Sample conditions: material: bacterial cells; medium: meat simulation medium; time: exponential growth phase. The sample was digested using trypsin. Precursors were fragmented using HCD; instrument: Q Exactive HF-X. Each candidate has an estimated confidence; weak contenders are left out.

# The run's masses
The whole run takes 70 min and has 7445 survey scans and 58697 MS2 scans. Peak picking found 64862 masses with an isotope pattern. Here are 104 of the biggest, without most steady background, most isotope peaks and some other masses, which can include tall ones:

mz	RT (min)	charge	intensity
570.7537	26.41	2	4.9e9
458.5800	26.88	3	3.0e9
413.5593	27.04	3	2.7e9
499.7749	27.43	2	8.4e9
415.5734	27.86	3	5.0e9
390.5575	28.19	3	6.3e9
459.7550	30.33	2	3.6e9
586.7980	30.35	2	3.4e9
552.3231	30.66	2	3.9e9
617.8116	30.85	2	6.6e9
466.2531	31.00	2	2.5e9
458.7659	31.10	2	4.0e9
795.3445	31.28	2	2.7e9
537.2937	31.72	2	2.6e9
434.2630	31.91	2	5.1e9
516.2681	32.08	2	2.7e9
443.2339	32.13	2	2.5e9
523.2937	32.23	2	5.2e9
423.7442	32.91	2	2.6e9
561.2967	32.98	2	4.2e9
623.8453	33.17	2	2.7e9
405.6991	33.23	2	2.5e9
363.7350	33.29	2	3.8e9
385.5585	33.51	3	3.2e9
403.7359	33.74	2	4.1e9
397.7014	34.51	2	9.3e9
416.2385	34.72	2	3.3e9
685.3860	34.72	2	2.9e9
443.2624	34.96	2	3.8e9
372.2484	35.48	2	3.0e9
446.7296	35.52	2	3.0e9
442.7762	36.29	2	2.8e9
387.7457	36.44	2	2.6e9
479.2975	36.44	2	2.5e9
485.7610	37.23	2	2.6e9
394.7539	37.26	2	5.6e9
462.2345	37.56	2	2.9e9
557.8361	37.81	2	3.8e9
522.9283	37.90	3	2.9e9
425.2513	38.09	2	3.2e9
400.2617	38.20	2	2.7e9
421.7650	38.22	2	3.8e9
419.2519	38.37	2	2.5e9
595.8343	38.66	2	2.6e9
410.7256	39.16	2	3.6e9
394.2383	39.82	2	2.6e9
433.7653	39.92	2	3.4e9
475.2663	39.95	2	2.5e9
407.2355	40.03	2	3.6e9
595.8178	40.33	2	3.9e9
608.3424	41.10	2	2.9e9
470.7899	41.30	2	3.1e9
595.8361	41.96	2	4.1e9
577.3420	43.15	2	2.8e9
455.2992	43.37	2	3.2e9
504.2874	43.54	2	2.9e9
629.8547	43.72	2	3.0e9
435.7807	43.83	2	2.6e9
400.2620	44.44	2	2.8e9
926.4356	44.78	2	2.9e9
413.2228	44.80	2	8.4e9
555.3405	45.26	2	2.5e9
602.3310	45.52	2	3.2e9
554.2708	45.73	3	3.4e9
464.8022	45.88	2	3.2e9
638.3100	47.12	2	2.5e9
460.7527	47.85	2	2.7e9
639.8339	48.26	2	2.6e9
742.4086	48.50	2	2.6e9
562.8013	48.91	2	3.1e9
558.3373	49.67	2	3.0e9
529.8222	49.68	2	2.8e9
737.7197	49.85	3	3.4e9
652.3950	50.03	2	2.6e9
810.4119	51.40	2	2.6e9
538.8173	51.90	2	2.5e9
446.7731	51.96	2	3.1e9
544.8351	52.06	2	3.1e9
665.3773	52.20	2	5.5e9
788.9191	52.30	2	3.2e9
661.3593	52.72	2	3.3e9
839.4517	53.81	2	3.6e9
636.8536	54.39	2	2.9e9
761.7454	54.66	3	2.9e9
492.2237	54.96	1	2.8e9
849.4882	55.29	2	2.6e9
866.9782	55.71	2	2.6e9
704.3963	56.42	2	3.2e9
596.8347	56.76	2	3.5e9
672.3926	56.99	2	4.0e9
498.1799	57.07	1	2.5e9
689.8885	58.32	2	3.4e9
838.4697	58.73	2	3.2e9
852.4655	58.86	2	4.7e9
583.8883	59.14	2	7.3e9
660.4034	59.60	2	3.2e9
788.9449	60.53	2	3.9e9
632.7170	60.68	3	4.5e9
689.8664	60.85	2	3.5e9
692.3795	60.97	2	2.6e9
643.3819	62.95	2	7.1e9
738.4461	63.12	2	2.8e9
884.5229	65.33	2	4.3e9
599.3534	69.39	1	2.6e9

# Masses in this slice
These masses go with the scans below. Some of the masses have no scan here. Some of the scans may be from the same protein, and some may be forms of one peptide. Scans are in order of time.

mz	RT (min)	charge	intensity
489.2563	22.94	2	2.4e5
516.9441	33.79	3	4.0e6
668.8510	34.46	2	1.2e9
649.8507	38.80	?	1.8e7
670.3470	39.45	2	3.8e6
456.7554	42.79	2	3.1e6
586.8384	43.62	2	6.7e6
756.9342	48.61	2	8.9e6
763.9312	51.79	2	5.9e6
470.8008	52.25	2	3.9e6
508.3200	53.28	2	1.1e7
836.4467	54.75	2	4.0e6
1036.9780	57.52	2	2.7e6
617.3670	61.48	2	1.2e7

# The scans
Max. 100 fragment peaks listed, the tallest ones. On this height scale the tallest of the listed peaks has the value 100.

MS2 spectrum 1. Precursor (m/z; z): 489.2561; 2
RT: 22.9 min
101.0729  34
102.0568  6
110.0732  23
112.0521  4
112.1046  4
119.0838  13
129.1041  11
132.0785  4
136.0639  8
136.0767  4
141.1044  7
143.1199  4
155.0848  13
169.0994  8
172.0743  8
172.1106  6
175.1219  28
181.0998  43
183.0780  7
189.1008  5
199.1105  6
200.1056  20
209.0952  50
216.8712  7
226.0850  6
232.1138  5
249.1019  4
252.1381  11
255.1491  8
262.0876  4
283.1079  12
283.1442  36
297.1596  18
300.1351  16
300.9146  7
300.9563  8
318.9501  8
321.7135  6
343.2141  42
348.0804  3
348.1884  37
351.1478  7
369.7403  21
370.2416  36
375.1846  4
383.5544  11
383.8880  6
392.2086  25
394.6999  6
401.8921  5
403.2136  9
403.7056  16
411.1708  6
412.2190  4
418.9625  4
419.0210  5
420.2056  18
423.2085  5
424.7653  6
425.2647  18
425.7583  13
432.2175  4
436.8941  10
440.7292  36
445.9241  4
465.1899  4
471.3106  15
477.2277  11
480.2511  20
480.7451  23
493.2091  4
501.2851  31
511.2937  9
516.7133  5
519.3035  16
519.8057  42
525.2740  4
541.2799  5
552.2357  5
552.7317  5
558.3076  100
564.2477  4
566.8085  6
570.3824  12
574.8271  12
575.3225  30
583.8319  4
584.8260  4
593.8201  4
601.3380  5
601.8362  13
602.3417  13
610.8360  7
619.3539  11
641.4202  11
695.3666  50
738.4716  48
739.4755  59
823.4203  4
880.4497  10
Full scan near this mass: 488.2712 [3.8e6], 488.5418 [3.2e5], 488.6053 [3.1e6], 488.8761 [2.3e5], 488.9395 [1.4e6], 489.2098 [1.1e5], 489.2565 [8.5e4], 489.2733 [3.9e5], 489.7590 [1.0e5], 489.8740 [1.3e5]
Top candidate: PGQHGPTQR
Confidence in the match: 99%
Competing matches: none in contention
Source protein: Small ribosomal subunit protein uS4 (rpsD, A0A1D2KMZ7)
Assignments:
immonium Q 101.07
immonium H 110.07
b2 155.08
y1 175.12
a3 255.15
b3 283.14
y6 2+ 348.19
a4 392.21
y7-H2O 2+ 403.21
y7-NH3 2+ 403.71
y7 2+ 412.22
b4 420.21
y8-NH3 2+ 432.22
y8 2+ 440.73
b5 477.23
p-H2O 2+ 480.25
p-NH3 2+ 480.75
y4 501.29
y5-NH3 541.28
y5 558.31
y6 695.37
y8 880.45

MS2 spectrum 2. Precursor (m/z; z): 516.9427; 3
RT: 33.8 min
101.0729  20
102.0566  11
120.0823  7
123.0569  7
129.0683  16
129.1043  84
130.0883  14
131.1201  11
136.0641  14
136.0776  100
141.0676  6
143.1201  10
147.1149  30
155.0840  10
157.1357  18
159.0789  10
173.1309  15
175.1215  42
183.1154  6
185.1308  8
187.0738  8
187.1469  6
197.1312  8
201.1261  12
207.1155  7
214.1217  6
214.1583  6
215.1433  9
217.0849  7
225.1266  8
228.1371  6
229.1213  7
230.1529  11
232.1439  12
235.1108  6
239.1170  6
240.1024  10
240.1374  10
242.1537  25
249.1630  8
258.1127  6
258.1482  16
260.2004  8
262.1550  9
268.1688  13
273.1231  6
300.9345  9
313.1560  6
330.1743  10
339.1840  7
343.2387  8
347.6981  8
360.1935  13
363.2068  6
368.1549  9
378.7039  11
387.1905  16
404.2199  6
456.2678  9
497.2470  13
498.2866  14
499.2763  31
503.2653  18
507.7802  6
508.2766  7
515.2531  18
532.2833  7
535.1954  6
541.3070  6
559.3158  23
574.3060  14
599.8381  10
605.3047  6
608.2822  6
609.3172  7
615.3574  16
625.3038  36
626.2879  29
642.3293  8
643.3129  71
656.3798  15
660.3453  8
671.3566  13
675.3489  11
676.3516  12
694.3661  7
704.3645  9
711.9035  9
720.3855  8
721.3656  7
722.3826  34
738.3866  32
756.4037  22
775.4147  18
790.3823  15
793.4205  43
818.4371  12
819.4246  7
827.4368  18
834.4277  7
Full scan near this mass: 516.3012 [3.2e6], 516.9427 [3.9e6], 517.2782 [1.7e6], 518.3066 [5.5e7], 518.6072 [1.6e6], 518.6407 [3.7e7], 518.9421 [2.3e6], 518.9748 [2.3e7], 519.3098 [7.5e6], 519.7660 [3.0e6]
Top candidate: TKLSEYALQ(-nh3)QQEK
Confidence in the match: 40%
Competing matches: TKLSEYALQQ(-nh3)QEK, 30%
Source protein: Small ribosomal subunit protein uS4 (rpsD, A0A1D2KMZ7), if the peptide is right
Assignments (first sequence):
immonium Q 101.07
immonium E 102.06
y1-H2O 129.10
y1-NH3 130.09
immonium Y 136.08
y1 147.11
b2 230.15
y2-H2O 258.15
y5-H2O 2+ 313.16
b3 343.24
y6 2+ 378.70
y3-NH3 387.19
y3 404.22
y4-NH3 515.25
y4 532.28
b5-H2O 541.31
b5 559.32
y5-H2O 625.30
y5-NH3 626.29
y5 643.31
b6-H2O 704.36
b6 722.38
y6-H2O 738.39
y6 756.40
b7-H2O 775.41
b7 793.42
y7 827.44

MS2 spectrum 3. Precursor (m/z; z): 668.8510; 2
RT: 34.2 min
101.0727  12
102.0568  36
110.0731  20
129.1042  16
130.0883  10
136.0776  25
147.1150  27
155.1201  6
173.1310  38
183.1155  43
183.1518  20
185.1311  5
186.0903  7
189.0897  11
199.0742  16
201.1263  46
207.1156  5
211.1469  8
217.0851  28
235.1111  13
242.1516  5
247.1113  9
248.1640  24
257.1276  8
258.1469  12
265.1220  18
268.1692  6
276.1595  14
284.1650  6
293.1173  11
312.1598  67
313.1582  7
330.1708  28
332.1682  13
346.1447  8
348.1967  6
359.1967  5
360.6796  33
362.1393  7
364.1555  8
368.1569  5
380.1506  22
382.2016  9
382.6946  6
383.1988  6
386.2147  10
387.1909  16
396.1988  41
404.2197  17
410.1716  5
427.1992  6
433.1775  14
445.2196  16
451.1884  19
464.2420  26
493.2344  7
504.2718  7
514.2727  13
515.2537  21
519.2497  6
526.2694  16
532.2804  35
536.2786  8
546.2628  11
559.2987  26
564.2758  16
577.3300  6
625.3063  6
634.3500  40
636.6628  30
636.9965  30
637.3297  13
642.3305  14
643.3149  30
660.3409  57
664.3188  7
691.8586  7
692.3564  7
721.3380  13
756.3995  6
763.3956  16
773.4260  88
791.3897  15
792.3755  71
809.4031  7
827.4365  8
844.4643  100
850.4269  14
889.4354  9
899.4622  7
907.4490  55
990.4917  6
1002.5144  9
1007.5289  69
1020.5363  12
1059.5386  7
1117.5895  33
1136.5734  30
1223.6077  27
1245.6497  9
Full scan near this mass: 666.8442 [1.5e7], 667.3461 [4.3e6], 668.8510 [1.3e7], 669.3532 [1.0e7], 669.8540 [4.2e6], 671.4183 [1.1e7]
Top candidate: LSEYALQQQEK
Confidence in the match: 99%
Competing matches: none in contention
Source protein: Small ribosomal subunit protein uS4 (rpsD, A0A1D2KMZ7)
Assignments:
immonium Q 101.07
immonium E 102.06
y1-H2O 129.10
y1-NH3 130.09
immonium Y 136.08
y1 147.12
a2 173.13
b2-H2O 183.12
internal AL 185.13
internal SE-CO 189.09
internal SE-H2O 199.07
b2 201.13
internal YA-CO 207.12
internal SE 217.09
internal YA 235.11
internal LQ 242.15
internal QQ 257.13
y2-H2O 258.15
internal EY-CO 265.12
y2 276.16
internal EY 293.12
b3-H2O 312.16
b3 330.17
internal EYA-H2O 346.14
internal YAL 348.20
internal SEY-H2O 362.14
internal EYA 364.16
internal SEY 380.15
y3-NH3 387.19
y3 404.22
internal SEYA 451.19
b4 493.23
y8 2+ 504.27
y4-H2O 514.27
y4-NH3 515.25
y4 532.28
a5 536.28
b5-H2O 546.26
b5 564.28
y5-H2O 642.33
y5-NH3 643.31
y5 660.34
y6-NH3 756.40
y6 773.43
y7-NH3 827.44
y7 844.46
y8 1007.53
y9 1136.57
y10 1223.61

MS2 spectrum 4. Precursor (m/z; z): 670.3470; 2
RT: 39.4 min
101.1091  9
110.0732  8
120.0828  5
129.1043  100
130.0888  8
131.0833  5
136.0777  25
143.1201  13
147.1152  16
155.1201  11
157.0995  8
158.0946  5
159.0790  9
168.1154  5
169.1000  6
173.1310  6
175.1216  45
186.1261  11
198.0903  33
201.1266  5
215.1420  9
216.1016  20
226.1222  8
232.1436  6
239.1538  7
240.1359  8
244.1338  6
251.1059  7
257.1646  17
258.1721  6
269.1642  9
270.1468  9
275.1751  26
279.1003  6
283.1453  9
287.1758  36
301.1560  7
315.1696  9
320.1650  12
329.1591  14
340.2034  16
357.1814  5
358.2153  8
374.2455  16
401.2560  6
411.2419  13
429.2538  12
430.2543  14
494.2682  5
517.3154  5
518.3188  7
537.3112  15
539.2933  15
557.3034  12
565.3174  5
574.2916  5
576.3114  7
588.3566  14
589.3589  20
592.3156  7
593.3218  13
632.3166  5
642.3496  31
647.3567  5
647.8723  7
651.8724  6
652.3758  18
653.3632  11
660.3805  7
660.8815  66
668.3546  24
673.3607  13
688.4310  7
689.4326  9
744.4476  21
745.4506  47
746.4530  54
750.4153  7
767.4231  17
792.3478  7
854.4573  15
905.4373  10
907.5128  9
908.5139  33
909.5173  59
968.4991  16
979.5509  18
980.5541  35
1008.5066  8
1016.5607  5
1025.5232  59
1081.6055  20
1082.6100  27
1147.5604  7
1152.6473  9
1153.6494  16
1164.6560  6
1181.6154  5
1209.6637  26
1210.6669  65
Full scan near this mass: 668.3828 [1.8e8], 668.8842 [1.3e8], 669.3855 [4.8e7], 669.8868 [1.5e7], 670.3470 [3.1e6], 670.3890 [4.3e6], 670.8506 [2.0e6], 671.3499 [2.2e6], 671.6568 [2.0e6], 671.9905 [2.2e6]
Top candidate: ASGVGNSVMYVGAK
Confidence in the match: 99%
Competing matches: none in contention
Source protein: Phosphoribosylformylglycinamidine synthase subunit PurL (purL, A0A1D2LE28)
Assignments:
immonium K 101.11
y1-H2O 129.10
y1-NH3 130.09
a2 131.08
immonium Y 136.08
y1 147.12
b2 159.08
b3-H2O 198.09
y2-NH3 201.13
b3 216.10
internal SGV-H2O 226.12
internal SGV 244.13
y3-H2O 257.16
y3 275.18
internal NSV-H2O 283.15
a4 287.18
internal NSV 301.16
b4 315.17
internal YVG 320.17
y4 374.25
y5 537.31
y6 668.35
y7 767.42
y8 854.46
y9 968.50
y10-NH3 1008.51
y10 1025.52
y12 1181.62

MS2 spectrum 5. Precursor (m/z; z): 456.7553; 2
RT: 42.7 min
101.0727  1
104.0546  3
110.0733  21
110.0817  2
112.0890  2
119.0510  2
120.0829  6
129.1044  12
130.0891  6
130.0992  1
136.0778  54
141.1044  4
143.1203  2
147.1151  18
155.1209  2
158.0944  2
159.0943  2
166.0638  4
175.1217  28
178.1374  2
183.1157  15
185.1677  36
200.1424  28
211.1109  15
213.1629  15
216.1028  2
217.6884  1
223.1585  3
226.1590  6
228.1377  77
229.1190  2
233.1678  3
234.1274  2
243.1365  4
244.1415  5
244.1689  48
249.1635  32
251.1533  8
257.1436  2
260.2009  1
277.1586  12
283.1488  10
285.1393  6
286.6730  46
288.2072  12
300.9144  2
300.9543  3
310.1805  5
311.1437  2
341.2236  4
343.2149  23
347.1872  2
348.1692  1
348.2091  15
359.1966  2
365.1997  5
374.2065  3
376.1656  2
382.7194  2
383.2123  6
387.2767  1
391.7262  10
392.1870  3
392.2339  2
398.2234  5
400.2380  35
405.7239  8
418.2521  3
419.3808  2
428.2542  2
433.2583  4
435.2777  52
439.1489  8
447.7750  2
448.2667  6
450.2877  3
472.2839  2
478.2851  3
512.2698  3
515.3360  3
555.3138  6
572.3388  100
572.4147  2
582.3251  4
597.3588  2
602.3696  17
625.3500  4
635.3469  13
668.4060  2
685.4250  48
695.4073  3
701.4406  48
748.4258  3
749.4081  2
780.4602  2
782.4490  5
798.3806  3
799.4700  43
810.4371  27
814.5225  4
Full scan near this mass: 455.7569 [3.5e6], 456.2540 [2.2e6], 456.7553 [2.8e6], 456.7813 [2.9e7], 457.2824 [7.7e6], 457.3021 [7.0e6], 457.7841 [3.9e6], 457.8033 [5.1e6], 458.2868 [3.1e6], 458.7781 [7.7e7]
Top candidate: YLYLDPK picked at isotope +1
Confidence in the match: 90%
Competing matches: none in contention
Source protein: Phosphoribosylformylglycinamidine synthase subunit PurL (purL, A0A1D2LE28)
Assignments:
y1-H2O 129.10
y1-NH3 130.09
immonium Y 136.08
y1 147.12
y2-H2O 226.16
y2 244.17
a2 249.16
b2 277.16
y3 359.20
y4 472.28
y5 635.35
y6 748.43

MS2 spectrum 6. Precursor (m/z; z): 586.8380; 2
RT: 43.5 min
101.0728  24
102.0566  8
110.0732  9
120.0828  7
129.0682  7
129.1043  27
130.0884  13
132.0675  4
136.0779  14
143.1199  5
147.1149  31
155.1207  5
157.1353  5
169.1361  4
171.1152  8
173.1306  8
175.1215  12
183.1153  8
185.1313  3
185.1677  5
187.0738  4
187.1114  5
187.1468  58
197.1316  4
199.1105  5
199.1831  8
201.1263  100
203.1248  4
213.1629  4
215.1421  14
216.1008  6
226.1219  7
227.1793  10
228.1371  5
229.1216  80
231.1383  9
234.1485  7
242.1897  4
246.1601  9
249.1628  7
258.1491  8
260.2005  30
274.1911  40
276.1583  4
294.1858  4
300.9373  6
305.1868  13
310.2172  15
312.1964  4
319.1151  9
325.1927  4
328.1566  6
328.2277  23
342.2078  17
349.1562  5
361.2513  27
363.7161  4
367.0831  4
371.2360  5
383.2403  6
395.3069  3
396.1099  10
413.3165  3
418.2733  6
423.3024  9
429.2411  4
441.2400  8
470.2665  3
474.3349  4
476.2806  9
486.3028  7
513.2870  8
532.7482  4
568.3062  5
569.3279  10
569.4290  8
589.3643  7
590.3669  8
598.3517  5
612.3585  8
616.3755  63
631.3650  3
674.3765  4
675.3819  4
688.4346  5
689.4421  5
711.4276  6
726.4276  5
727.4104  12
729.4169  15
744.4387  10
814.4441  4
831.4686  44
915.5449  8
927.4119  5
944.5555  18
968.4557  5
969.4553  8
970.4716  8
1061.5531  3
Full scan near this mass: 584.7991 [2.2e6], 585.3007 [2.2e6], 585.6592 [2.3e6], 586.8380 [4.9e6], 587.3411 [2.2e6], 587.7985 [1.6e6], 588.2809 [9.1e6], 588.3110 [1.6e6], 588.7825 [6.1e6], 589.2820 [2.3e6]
Top candidate: DLLSQPTIASK
Confidence in the match: 99%
Competing matches: none in contention
Source protein: Phosphoribosylformylglycinamidine synthase subunit PurL (purL, A0A1D2LE28)
Assignments:
immonium Q 101.07
y1-H2O 129.10
y1-NH3 130.09
y1 147.11
a2 201.13
b2 229.12
y2 234.15
internal PTI-H2O 294.19
y3 305.19
internal PTI 312.20
b3 342.21
y7-H2O 2+ 363.72
y4 418.27
b4 429.24
internal PTIAS 470.27
y6 616.38
y7-H2O 726.43
y7-NH3 727.41
y7 744.44
y8-NH3 814.44
y8 831.47
y9 944.56

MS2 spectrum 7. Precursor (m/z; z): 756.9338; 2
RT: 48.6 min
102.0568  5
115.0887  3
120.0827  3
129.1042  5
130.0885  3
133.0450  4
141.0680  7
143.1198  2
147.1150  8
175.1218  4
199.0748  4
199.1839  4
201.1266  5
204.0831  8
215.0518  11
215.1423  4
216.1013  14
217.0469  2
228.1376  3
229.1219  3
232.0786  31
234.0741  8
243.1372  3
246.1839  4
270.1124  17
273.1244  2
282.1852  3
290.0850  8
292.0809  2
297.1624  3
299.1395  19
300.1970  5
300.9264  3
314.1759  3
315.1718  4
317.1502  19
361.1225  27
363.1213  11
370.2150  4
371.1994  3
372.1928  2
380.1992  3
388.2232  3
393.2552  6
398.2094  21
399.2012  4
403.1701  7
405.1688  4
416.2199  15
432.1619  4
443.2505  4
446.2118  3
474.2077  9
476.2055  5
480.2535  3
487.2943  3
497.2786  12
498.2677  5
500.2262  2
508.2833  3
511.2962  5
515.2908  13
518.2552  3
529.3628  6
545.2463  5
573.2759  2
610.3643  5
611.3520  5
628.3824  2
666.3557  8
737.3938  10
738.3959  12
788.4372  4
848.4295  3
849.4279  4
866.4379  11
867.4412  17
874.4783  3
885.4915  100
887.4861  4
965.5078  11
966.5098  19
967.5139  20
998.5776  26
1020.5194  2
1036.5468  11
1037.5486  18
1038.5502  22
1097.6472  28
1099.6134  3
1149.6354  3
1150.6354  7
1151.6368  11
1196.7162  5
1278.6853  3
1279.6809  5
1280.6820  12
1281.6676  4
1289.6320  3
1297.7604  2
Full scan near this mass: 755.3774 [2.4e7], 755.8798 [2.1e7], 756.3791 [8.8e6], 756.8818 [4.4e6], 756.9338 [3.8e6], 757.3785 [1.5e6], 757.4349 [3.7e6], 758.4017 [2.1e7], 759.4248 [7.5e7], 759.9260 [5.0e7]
Top candidate: TNTVVIPGSDAAVLR
Confidence in the match: 99%
Competing matches: none in contention
Source protein: Phosphoribosylformylglycinamidine synthase subunit PurL (purL, A0A1D2LE28)
Assignments:
y1 175.12
b2-NH3 199.07
b2 216.10
internal TVV-H2O 282.19
internal NTV-H2O 297.16
b3-H2O 299.14
internal TVV 300.20
internal NTV 315.17
b3 317.15
a4 388.22
b4-H2O 398.21
b4 416.22
y9 2+ 443.25
a5 487.29
b5-H2O 497.28
b5-NH3 498.27
b5 515.29
b6-H2O 610.36
b6-NH3 611.35
y8 788.44
y9 885.49
b10-H2O 966.51
b10-H2O isotope 967.51
y10 998.58
b11-H2O 1037.55
b11-H2O isotope 1038.55
y11 1097.65
y12 1196.72
y13 1297.76
Probably co-isolated: AC(cam)ELAVEAGTDFVK (2+), giving y1 147.12, b2 232.08, y2 246.18, b3 361.12, y3 393.26, b4 474.21, y4 508.28, b5 545.25, y6 666.36, y7 737.39, y8 866.44, y9 965.51, y10 1036.55, y11 1149.64

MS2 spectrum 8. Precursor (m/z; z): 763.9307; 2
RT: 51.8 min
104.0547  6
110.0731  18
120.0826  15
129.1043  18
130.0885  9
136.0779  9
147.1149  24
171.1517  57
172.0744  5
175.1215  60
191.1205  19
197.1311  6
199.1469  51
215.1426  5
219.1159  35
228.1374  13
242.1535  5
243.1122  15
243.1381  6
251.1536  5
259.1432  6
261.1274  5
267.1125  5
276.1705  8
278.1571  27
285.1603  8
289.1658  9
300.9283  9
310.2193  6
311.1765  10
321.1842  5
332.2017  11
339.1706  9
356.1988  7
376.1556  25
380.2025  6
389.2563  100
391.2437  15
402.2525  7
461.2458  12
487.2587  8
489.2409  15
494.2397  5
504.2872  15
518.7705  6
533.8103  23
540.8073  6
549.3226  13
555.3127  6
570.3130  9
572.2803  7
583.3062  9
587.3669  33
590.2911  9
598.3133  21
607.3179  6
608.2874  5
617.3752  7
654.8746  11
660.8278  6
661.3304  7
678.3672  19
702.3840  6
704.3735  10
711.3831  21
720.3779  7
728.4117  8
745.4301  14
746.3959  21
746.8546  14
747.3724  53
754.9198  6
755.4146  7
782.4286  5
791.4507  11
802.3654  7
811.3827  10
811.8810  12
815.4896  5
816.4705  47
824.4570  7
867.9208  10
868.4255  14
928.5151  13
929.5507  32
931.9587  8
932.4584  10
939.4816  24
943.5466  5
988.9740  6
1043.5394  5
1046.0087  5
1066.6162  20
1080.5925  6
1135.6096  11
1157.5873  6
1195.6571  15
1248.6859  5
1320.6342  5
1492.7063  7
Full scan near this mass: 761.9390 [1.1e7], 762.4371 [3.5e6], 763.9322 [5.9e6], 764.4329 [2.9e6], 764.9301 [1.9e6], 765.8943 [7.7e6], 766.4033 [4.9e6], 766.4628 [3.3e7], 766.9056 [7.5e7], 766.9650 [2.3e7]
Top candidate: AFIEHLAQLTVER
Confidence in the match: 99%
Competing matches: none in contention
Source protein: N-acetyltransferase (CNY62_00750, A0A1D2LUK0)
Assignments:
immonium H 110.07
immonium F 120.08
y1 175.12
a2 191.12
b2 219.12
b3 332.20
b6 2+ 356.20
b4 461.25
y4-NH3 487.26
y4 504.29
y9 2+ 533.81
y5 617.38
y11 2+ 654.87
y12 2+ 728.41
y6 745.43
p-H2O 2+ 754.92
p-NH3 2+ 755.41
b7 782.43
y7 816.47
y8 929.55
y9 1066.62
y10 1195.66
Probably co-isolated: VVLNGALEGDYNDHIEFINR (3+), giving b2 199.15, y2 289.17, y3 402.25, y4 549.32, y5 678.37, y6 791.45, y7 928.52, y8 1043.54, y9 1157.59, y12 1492.71

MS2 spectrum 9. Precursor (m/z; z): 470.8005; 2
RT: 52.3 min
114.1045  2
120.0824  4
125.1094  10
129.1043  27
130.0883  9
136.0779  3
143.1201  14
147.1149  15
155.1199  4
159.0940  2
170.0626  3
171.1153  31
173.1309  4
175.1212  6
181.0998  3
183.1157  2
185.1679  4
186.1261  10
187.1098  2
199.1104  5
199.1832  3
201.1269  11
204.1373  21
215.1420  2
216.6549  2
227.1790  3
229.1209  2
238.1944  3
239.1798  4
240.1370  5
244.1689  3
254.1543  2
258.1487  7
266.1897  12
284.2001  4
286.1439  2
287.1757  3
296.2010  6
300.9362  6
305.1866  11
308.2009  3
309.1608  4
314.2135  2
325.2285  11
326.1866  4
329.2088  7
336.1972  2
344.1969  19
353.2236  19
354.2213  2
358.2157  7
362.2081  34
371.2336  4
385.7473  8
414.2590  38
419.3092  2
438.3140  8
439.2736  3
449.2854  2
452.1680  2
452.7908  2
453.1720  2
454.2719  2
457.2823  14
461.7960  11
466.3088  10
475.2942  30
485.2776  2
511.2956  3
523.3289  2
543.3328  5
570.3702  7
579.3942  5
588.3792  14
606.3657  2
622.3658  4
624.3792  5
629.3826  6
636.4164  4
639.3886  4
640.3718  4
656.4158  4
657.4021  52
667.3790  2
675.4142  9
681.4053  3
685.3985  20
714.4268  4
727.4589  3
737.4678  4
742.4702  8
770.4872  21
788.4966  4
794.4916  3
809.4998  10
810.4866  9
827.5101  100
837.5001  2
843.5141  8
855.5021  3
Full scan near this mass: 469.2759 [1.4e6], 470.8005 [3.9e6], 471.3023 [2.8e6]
Top candidate: LGLS(-h2o)LLGTGK
Confidence in the match: 60%
Competing matches: LGIS(-h2o)LLGTGK, 10%; LGISLLGT(-h2o)GK, 10%
Source protein: Small ribosomal subunit protein uS4 (rpsD, A0A1D2KMZ7)
Assignments (first sequence):
y1-H2O 129.10
y1-NH3 130.09
a2 143.12
y1 147.11
internal LS(-h2o)-CO 155.12
b2 171.12
internal LS(-h2o) 183.12
y2-H2O 186.13
y2-NH3 187.11
internal LL-CO 199.18
y2 204.14
internal LL 227.18
internal GLS(-h2o) 240.14
b3-H2O 266.19
b3 284.20
y3-H2O 287.18
internal LS(-h2o)L 296.20
y3 305.19
a4 325.23
y7 2+ 329.21
y4-H2O 344.20
b4 353.22
y4 362.21
y8 2+ 385.75
y9 2+ 414.26
a5 438.31
y5-H2O 457.28
p-H2O 2+ 461.80
b5 466.31
y5 475.29
y6-H2O 570.37
b6 579.39
y6 588.38
b7 636.42
y7-H2O 639.39
y7-NH3 640.37
y7 657.40
b8 737.47
y8 770.49
b9 794.49
y9-H2O 809.50
y9-NH3 810.49
y9 827.51

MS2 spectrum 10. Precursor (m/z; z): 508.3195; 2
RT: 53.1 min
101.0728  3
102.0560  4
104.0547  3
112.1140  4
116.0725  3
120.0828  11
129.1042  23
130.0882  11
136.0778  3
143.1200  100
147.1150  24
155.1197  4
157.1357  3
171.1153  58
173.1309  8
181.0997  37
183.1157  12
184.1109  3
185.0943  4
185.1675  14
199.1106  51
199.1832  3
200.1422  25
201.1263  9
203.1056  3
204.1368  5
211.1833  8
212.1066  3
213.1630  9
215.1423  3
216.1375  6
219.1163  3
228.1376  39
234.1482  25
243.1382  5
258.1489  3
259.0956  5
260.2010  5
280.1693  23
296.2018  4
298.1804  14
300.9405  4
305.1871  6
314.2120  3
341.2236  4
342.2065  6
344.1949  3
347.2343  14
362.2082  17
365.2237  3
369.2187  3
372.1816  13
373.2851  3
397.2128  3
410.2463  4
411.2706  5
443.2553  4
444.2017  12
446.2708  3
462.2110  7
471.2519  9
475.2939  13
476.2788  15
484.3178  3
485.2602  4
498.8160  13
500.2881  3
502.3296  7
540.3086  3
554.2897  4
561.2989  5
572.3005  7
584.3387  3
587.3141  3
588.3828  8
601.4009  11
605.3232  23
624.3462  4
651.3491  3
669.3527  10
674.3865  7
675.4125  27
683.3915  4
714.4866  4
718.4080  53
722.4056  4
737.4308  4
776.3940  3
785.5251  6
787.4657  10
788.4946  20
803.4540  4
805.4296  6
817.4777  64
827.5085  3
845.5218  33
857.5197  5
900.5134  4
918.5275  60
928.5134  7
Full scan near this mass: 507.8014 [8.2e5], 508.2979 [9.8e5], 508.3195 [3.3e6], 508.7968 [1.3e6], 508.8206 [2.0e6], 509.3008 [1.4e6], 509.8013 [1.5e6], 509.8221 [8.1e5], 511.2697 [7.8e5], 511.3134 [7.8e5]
Top candidate: (cam)-LGLSLLGTGK
Confidence in the match: 75%
Competing matches: (cam)-LGISLLGTGK, 15%
Source protein: Small ribosomal subunit protein uS4 (rpsD, A0A1D2KMZ7)
Assignments (first sequence):
y1-H2O 129.10
y1-NH3 130.09
a1 143.12
y1 147.12
b1 171.12
a2 200.14
y2 204.14
b2 228.14
internal GLS 258.15
internal LSL-H2O 296.20
y3 305.19
internal LSL 314.21
b3 341.22
y4-H2O 344.19
y4 362.21
b4-H2O 410.25
y5 475.29
y6 588.38
y7 675.41
y8 788.49
y9-H2O 827.51
y9 845.52

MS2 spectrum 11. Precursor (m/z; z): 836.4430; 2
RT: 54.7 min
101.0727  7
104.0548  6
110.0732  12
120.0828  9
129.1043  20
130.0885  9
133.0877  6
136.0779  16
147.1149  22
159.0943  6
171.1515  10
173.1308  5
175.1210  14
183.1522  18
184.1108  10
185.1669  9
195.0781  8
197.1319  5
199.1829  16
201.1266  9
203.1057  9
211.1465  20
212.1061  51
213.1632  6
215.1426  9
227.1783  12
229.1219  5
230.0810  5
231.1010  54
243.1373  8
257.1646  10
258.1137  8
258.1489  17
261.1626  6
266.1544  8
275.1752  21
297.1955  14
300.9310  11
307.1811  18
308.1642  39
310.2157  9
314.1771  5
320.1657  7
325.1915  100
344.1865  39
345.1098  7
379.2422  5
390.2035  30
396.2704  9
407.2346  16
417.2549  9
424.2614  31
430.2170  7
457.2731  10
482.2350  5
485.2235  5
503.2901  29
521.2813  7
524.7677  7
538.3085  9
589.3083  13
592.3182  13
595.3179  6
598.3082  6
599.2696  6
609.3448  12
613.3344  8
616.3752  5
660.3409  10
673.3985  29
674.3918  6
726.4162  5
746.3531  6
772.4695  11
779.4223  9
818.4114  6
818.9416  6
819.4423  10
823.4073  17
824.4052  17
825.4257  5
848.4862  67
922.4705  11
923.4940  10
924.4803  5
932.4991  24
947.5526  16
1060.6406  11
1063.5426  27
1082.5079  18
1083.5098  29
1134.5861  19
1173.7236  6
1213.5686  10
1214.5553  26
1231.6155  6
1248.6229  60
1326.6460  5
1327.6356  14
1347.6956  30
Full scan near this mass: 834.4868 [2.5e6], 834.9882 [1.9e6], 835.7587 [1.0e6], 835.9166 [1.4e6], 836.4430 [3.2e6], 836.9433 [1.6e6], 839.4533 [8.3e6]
Top candidate: NPLVNAMC(cam)VGIIDQK
Confidence in the match: 99%
Competing matches: none in contention
Source protein: Phosphoribosylformylglycinamidine synthase subunit PurL (purL, A0A1D2LE28)
Assignments:
immonium Q 101.07
immonium M 104.05
y1-H2O 129.10
y1-NH3 130.09
y1 147.11
internal PL-CO 183.15
a2 184.11
internal LV-CO 185.17
b2-NH3 195.08
internal II-CO 199.18
internal ID-CO 201.13
internal PL 211.15
b2 212.11
internal LV 213.16
internal II 227.18
internal ID 229.12
y2-H2O 257.16
y2-NH3 258.15
y2 275.18
a3 297.20
b3-H2O 307.18
b3-NH3 308.16
internal PLV 310.22
b3 325.19
y3 390.20
b4-NH3 407.23
b4 424.26
internal C(cam)VGI 430.22
y4 503.29
b5-NH3 521.28
b5 538.31
b6-NH3 592.32
b6 609.34
y5 616.38
y6 673.40
y7 772.47
y14 2+ 779.42
y8 932.50
y9 1063.54
y10 1134.59
y11 1248.62
y12 1347.70

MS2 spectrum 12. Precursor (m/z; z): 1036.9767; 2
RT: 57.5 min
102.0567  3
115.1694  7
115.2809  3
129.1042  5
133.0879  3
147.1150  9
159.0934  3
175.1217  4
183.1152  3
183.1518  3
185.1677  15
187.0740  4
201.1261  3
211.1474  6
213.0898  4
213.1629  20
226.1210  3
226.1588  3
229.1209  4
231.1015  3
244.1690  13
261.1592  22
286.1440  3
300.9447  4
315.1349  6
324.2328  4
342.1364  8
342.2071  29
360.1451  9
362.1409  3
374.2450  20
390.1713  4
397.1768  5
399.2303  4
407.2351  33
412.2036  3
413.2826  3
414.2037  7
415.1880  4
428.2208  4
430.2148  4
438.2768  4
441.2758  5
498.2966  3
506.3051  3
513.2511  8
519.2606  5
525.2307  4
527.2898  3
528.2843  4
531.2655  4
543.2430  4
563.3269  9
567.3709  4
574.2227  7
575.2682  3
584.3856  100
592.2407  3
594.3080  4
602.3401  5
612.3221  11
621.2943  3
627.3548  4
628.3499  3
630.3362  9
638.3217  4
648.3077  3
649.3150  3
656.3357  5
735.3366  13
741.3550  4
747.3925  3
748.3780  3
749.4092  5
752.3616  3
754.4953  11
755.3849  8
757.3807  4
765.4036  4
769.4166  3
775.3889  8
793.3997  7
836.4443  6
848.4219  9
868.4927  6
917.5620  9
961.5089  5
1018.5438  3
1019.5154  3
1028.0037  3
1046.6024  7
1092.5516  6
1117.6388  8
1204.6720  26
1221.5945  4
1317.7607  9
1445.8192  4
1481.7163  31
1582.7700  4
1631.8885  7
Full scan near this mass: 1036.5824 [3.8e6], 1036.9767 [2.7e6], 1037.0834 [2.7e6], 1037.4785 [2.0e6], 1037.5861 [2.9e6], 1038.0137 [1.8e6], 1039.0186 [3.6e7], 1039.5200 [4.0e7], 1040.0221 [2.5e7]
Top candidate: ETEMTPYEMLLSESQER
Confidence in the match: 99%
Competing matches: none in contention
Source protein: Phosphoribosylformylglycinamidine synthase subunit PurL (purL, A0A1D2LE28)
Assignments:
a1 102.06
y1 175.12
b2-H2O 213.09
b2 231.10
b3-H2O 342.14
b3 360.15
y4 519.26
b5-H2O 574.22
b5 592.24
y5 648.31
y6 735.34
y12 2+ 741.36
y7 848.42
y8 961.51
y9 1092.55
y10 1221.59
y12 1481.72
y13 1582.77
Probably co-isolated: LVEVGEQISAEYGIPIINK (2+), giving y1 147.12, b2 213.16, y2 261.16, b3 342.21, y3 374.25, b4 441.28, b5 498.30, y5 584.39, y7 754.50, b8 868.49, y8 917.56, y9 1046.60, y10 1117.64, y11 1204.67, y12 1317.76, y13 1445.82, y15 1631.89

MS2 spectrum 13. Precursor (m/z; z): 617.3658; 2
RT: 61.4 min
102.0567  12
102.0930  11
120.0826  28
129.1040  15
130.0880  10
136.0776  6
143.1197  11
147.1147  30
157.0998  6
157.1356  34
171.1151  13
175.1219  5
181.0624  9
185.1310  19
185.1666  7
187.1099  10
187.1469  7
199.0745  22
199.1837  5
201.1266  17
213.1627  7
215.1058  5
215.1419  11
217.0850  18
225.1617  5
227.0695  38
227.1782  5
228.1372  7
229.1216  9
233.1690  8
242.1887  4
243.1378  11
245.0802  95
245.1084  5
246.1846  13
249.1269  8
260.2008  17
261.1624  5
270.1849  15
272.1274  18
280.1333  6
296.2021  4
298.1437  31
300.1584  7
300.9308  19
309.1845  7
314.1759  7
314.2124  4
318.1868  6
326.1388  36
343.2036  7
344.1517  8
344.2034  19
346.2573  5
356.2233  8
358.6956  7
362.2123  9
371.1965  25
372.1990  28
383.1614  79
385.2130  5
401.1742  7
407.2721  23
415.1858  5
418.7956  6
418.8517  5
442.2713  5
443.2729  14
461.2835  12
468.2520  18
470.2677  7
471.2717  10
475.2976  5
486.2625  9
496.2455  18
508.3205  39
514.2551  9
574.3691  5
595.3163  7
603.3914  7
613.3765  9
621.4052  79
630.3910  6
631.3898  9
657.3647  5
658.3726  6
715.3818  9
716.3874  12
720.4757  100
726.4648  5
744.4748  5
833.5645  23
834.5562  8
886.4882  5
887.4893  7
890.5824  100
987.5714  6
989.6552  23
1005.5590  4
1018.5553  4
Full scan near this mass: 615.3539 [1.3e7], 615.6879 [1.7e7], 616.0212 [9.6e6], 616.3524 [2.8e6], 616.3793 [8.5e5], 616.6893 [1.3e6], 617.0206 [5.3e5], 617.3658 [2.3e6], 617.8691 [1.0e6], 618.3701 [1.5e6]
Top candidate: EDVGLVLTFIK
Confidence in the match: 99%
Competing matches: none in contention
Source protein: N-acetyltransferase (CNY62_00750, A0A1D2LUK0)
Assignments:
a1 102.06
immonium F 120.08
y1-H2O 129.10
y1-NH3 130.09
internal GL-CO 143.12
y1 147.11
internal VG 157.10
internal GL 171.12
internal LV-CO 185.17
internal DV-CO 187.11
internal LT-CO 187.15
internal LV 213.16
internal DV 215.11
internal LT 215.14
a2 217.09
b2-H2O 227.07
internal FI-CO 233.17
y2-H2O 242.19
b2 245.08
internal TF 249.13
y2 260.20
internal FI 261.16
internal VGL 270.18
internal DVG 272.13
internal VLT-H2O 296.20
internal VLT 314.21
b3-H2O 326.14
b3 344.15
internal LTF-H2O 344.20
internal LTF 362.21
b4-H2O 383.16
internal DVGL 385.21
b4 401.17
y3 407.27
internal VLTF 461.28
internal LTFI 475.30
a5 486.26
b5-H2O 496.25
y4 508.32
b5 514.26
b6-H2O 595.32
y5-H2O 603.39
y5 621.41
y6 720.48
y7 833.56
y8 890.58
y9 989.66

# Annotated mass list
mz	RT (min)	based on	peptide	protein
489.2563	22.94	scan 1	PGQHGPTQR	rpsD
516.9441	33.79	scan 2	TKLSEYALQ(-nh3)QQEK (only a guess)	rpsD, if the peptide is right
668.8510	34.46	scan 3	LSEYALQQQEK	rpsD
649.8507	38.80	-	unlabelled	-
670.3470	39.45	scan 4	ASGVGNSVMYVGAK	purL
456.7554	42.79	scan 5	YLYLDPK picked at isotope +1	purL
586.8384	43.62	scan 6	DLLSQPTIASK	purL
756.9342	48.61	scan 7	TNTVVIPGSDAAVLR	purL
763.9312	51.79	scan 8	AFIEHLAQLTVER	N-acetyltransferase (A0A1D2LUK0)
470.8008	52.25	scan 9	LGLS(-h2o)LLGTGK (site uncertain)	rpsD
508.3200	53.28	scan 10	(cam)-LGLSLLGTGK (I or L uncertain)	rpsD
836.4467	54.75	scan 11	NPLVNAMC(cam)VGIIDQK	purL
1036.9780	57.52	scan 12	ETEMTPYEMLLSESQER	purL
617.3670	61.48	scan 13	EDVGLVLTFIK	N-acetyltransferase (A0A1D2LUK0)

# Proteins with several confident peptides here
- Scans 1, 3, 9 and 10: 3 peptides of Small ribosomal subunit protein uS4 (rpsD, A0A1D2KMZ7). These scans cover residues 15-24, 33-41 and 44-54 of its 200 residues. Scan 2 may belong here too.
- Scans 4, 5, 6, 7, 11 and 12: 6 peptides of Phosphoribosylformylglycinamidine synthase subunit PurL (purL, A0A1D2LE28). These scans cover residues 183-197, 204-217, 307-323, 415-425, 438-452 and 470-476 of its 739 residues.
- Scans 8 and 13: 2 peptides of N-acetyltransferase (CNY62_00750, A0A1D2LUK0). These scans cover residues 14-24 and 102-114 of its 165 residues.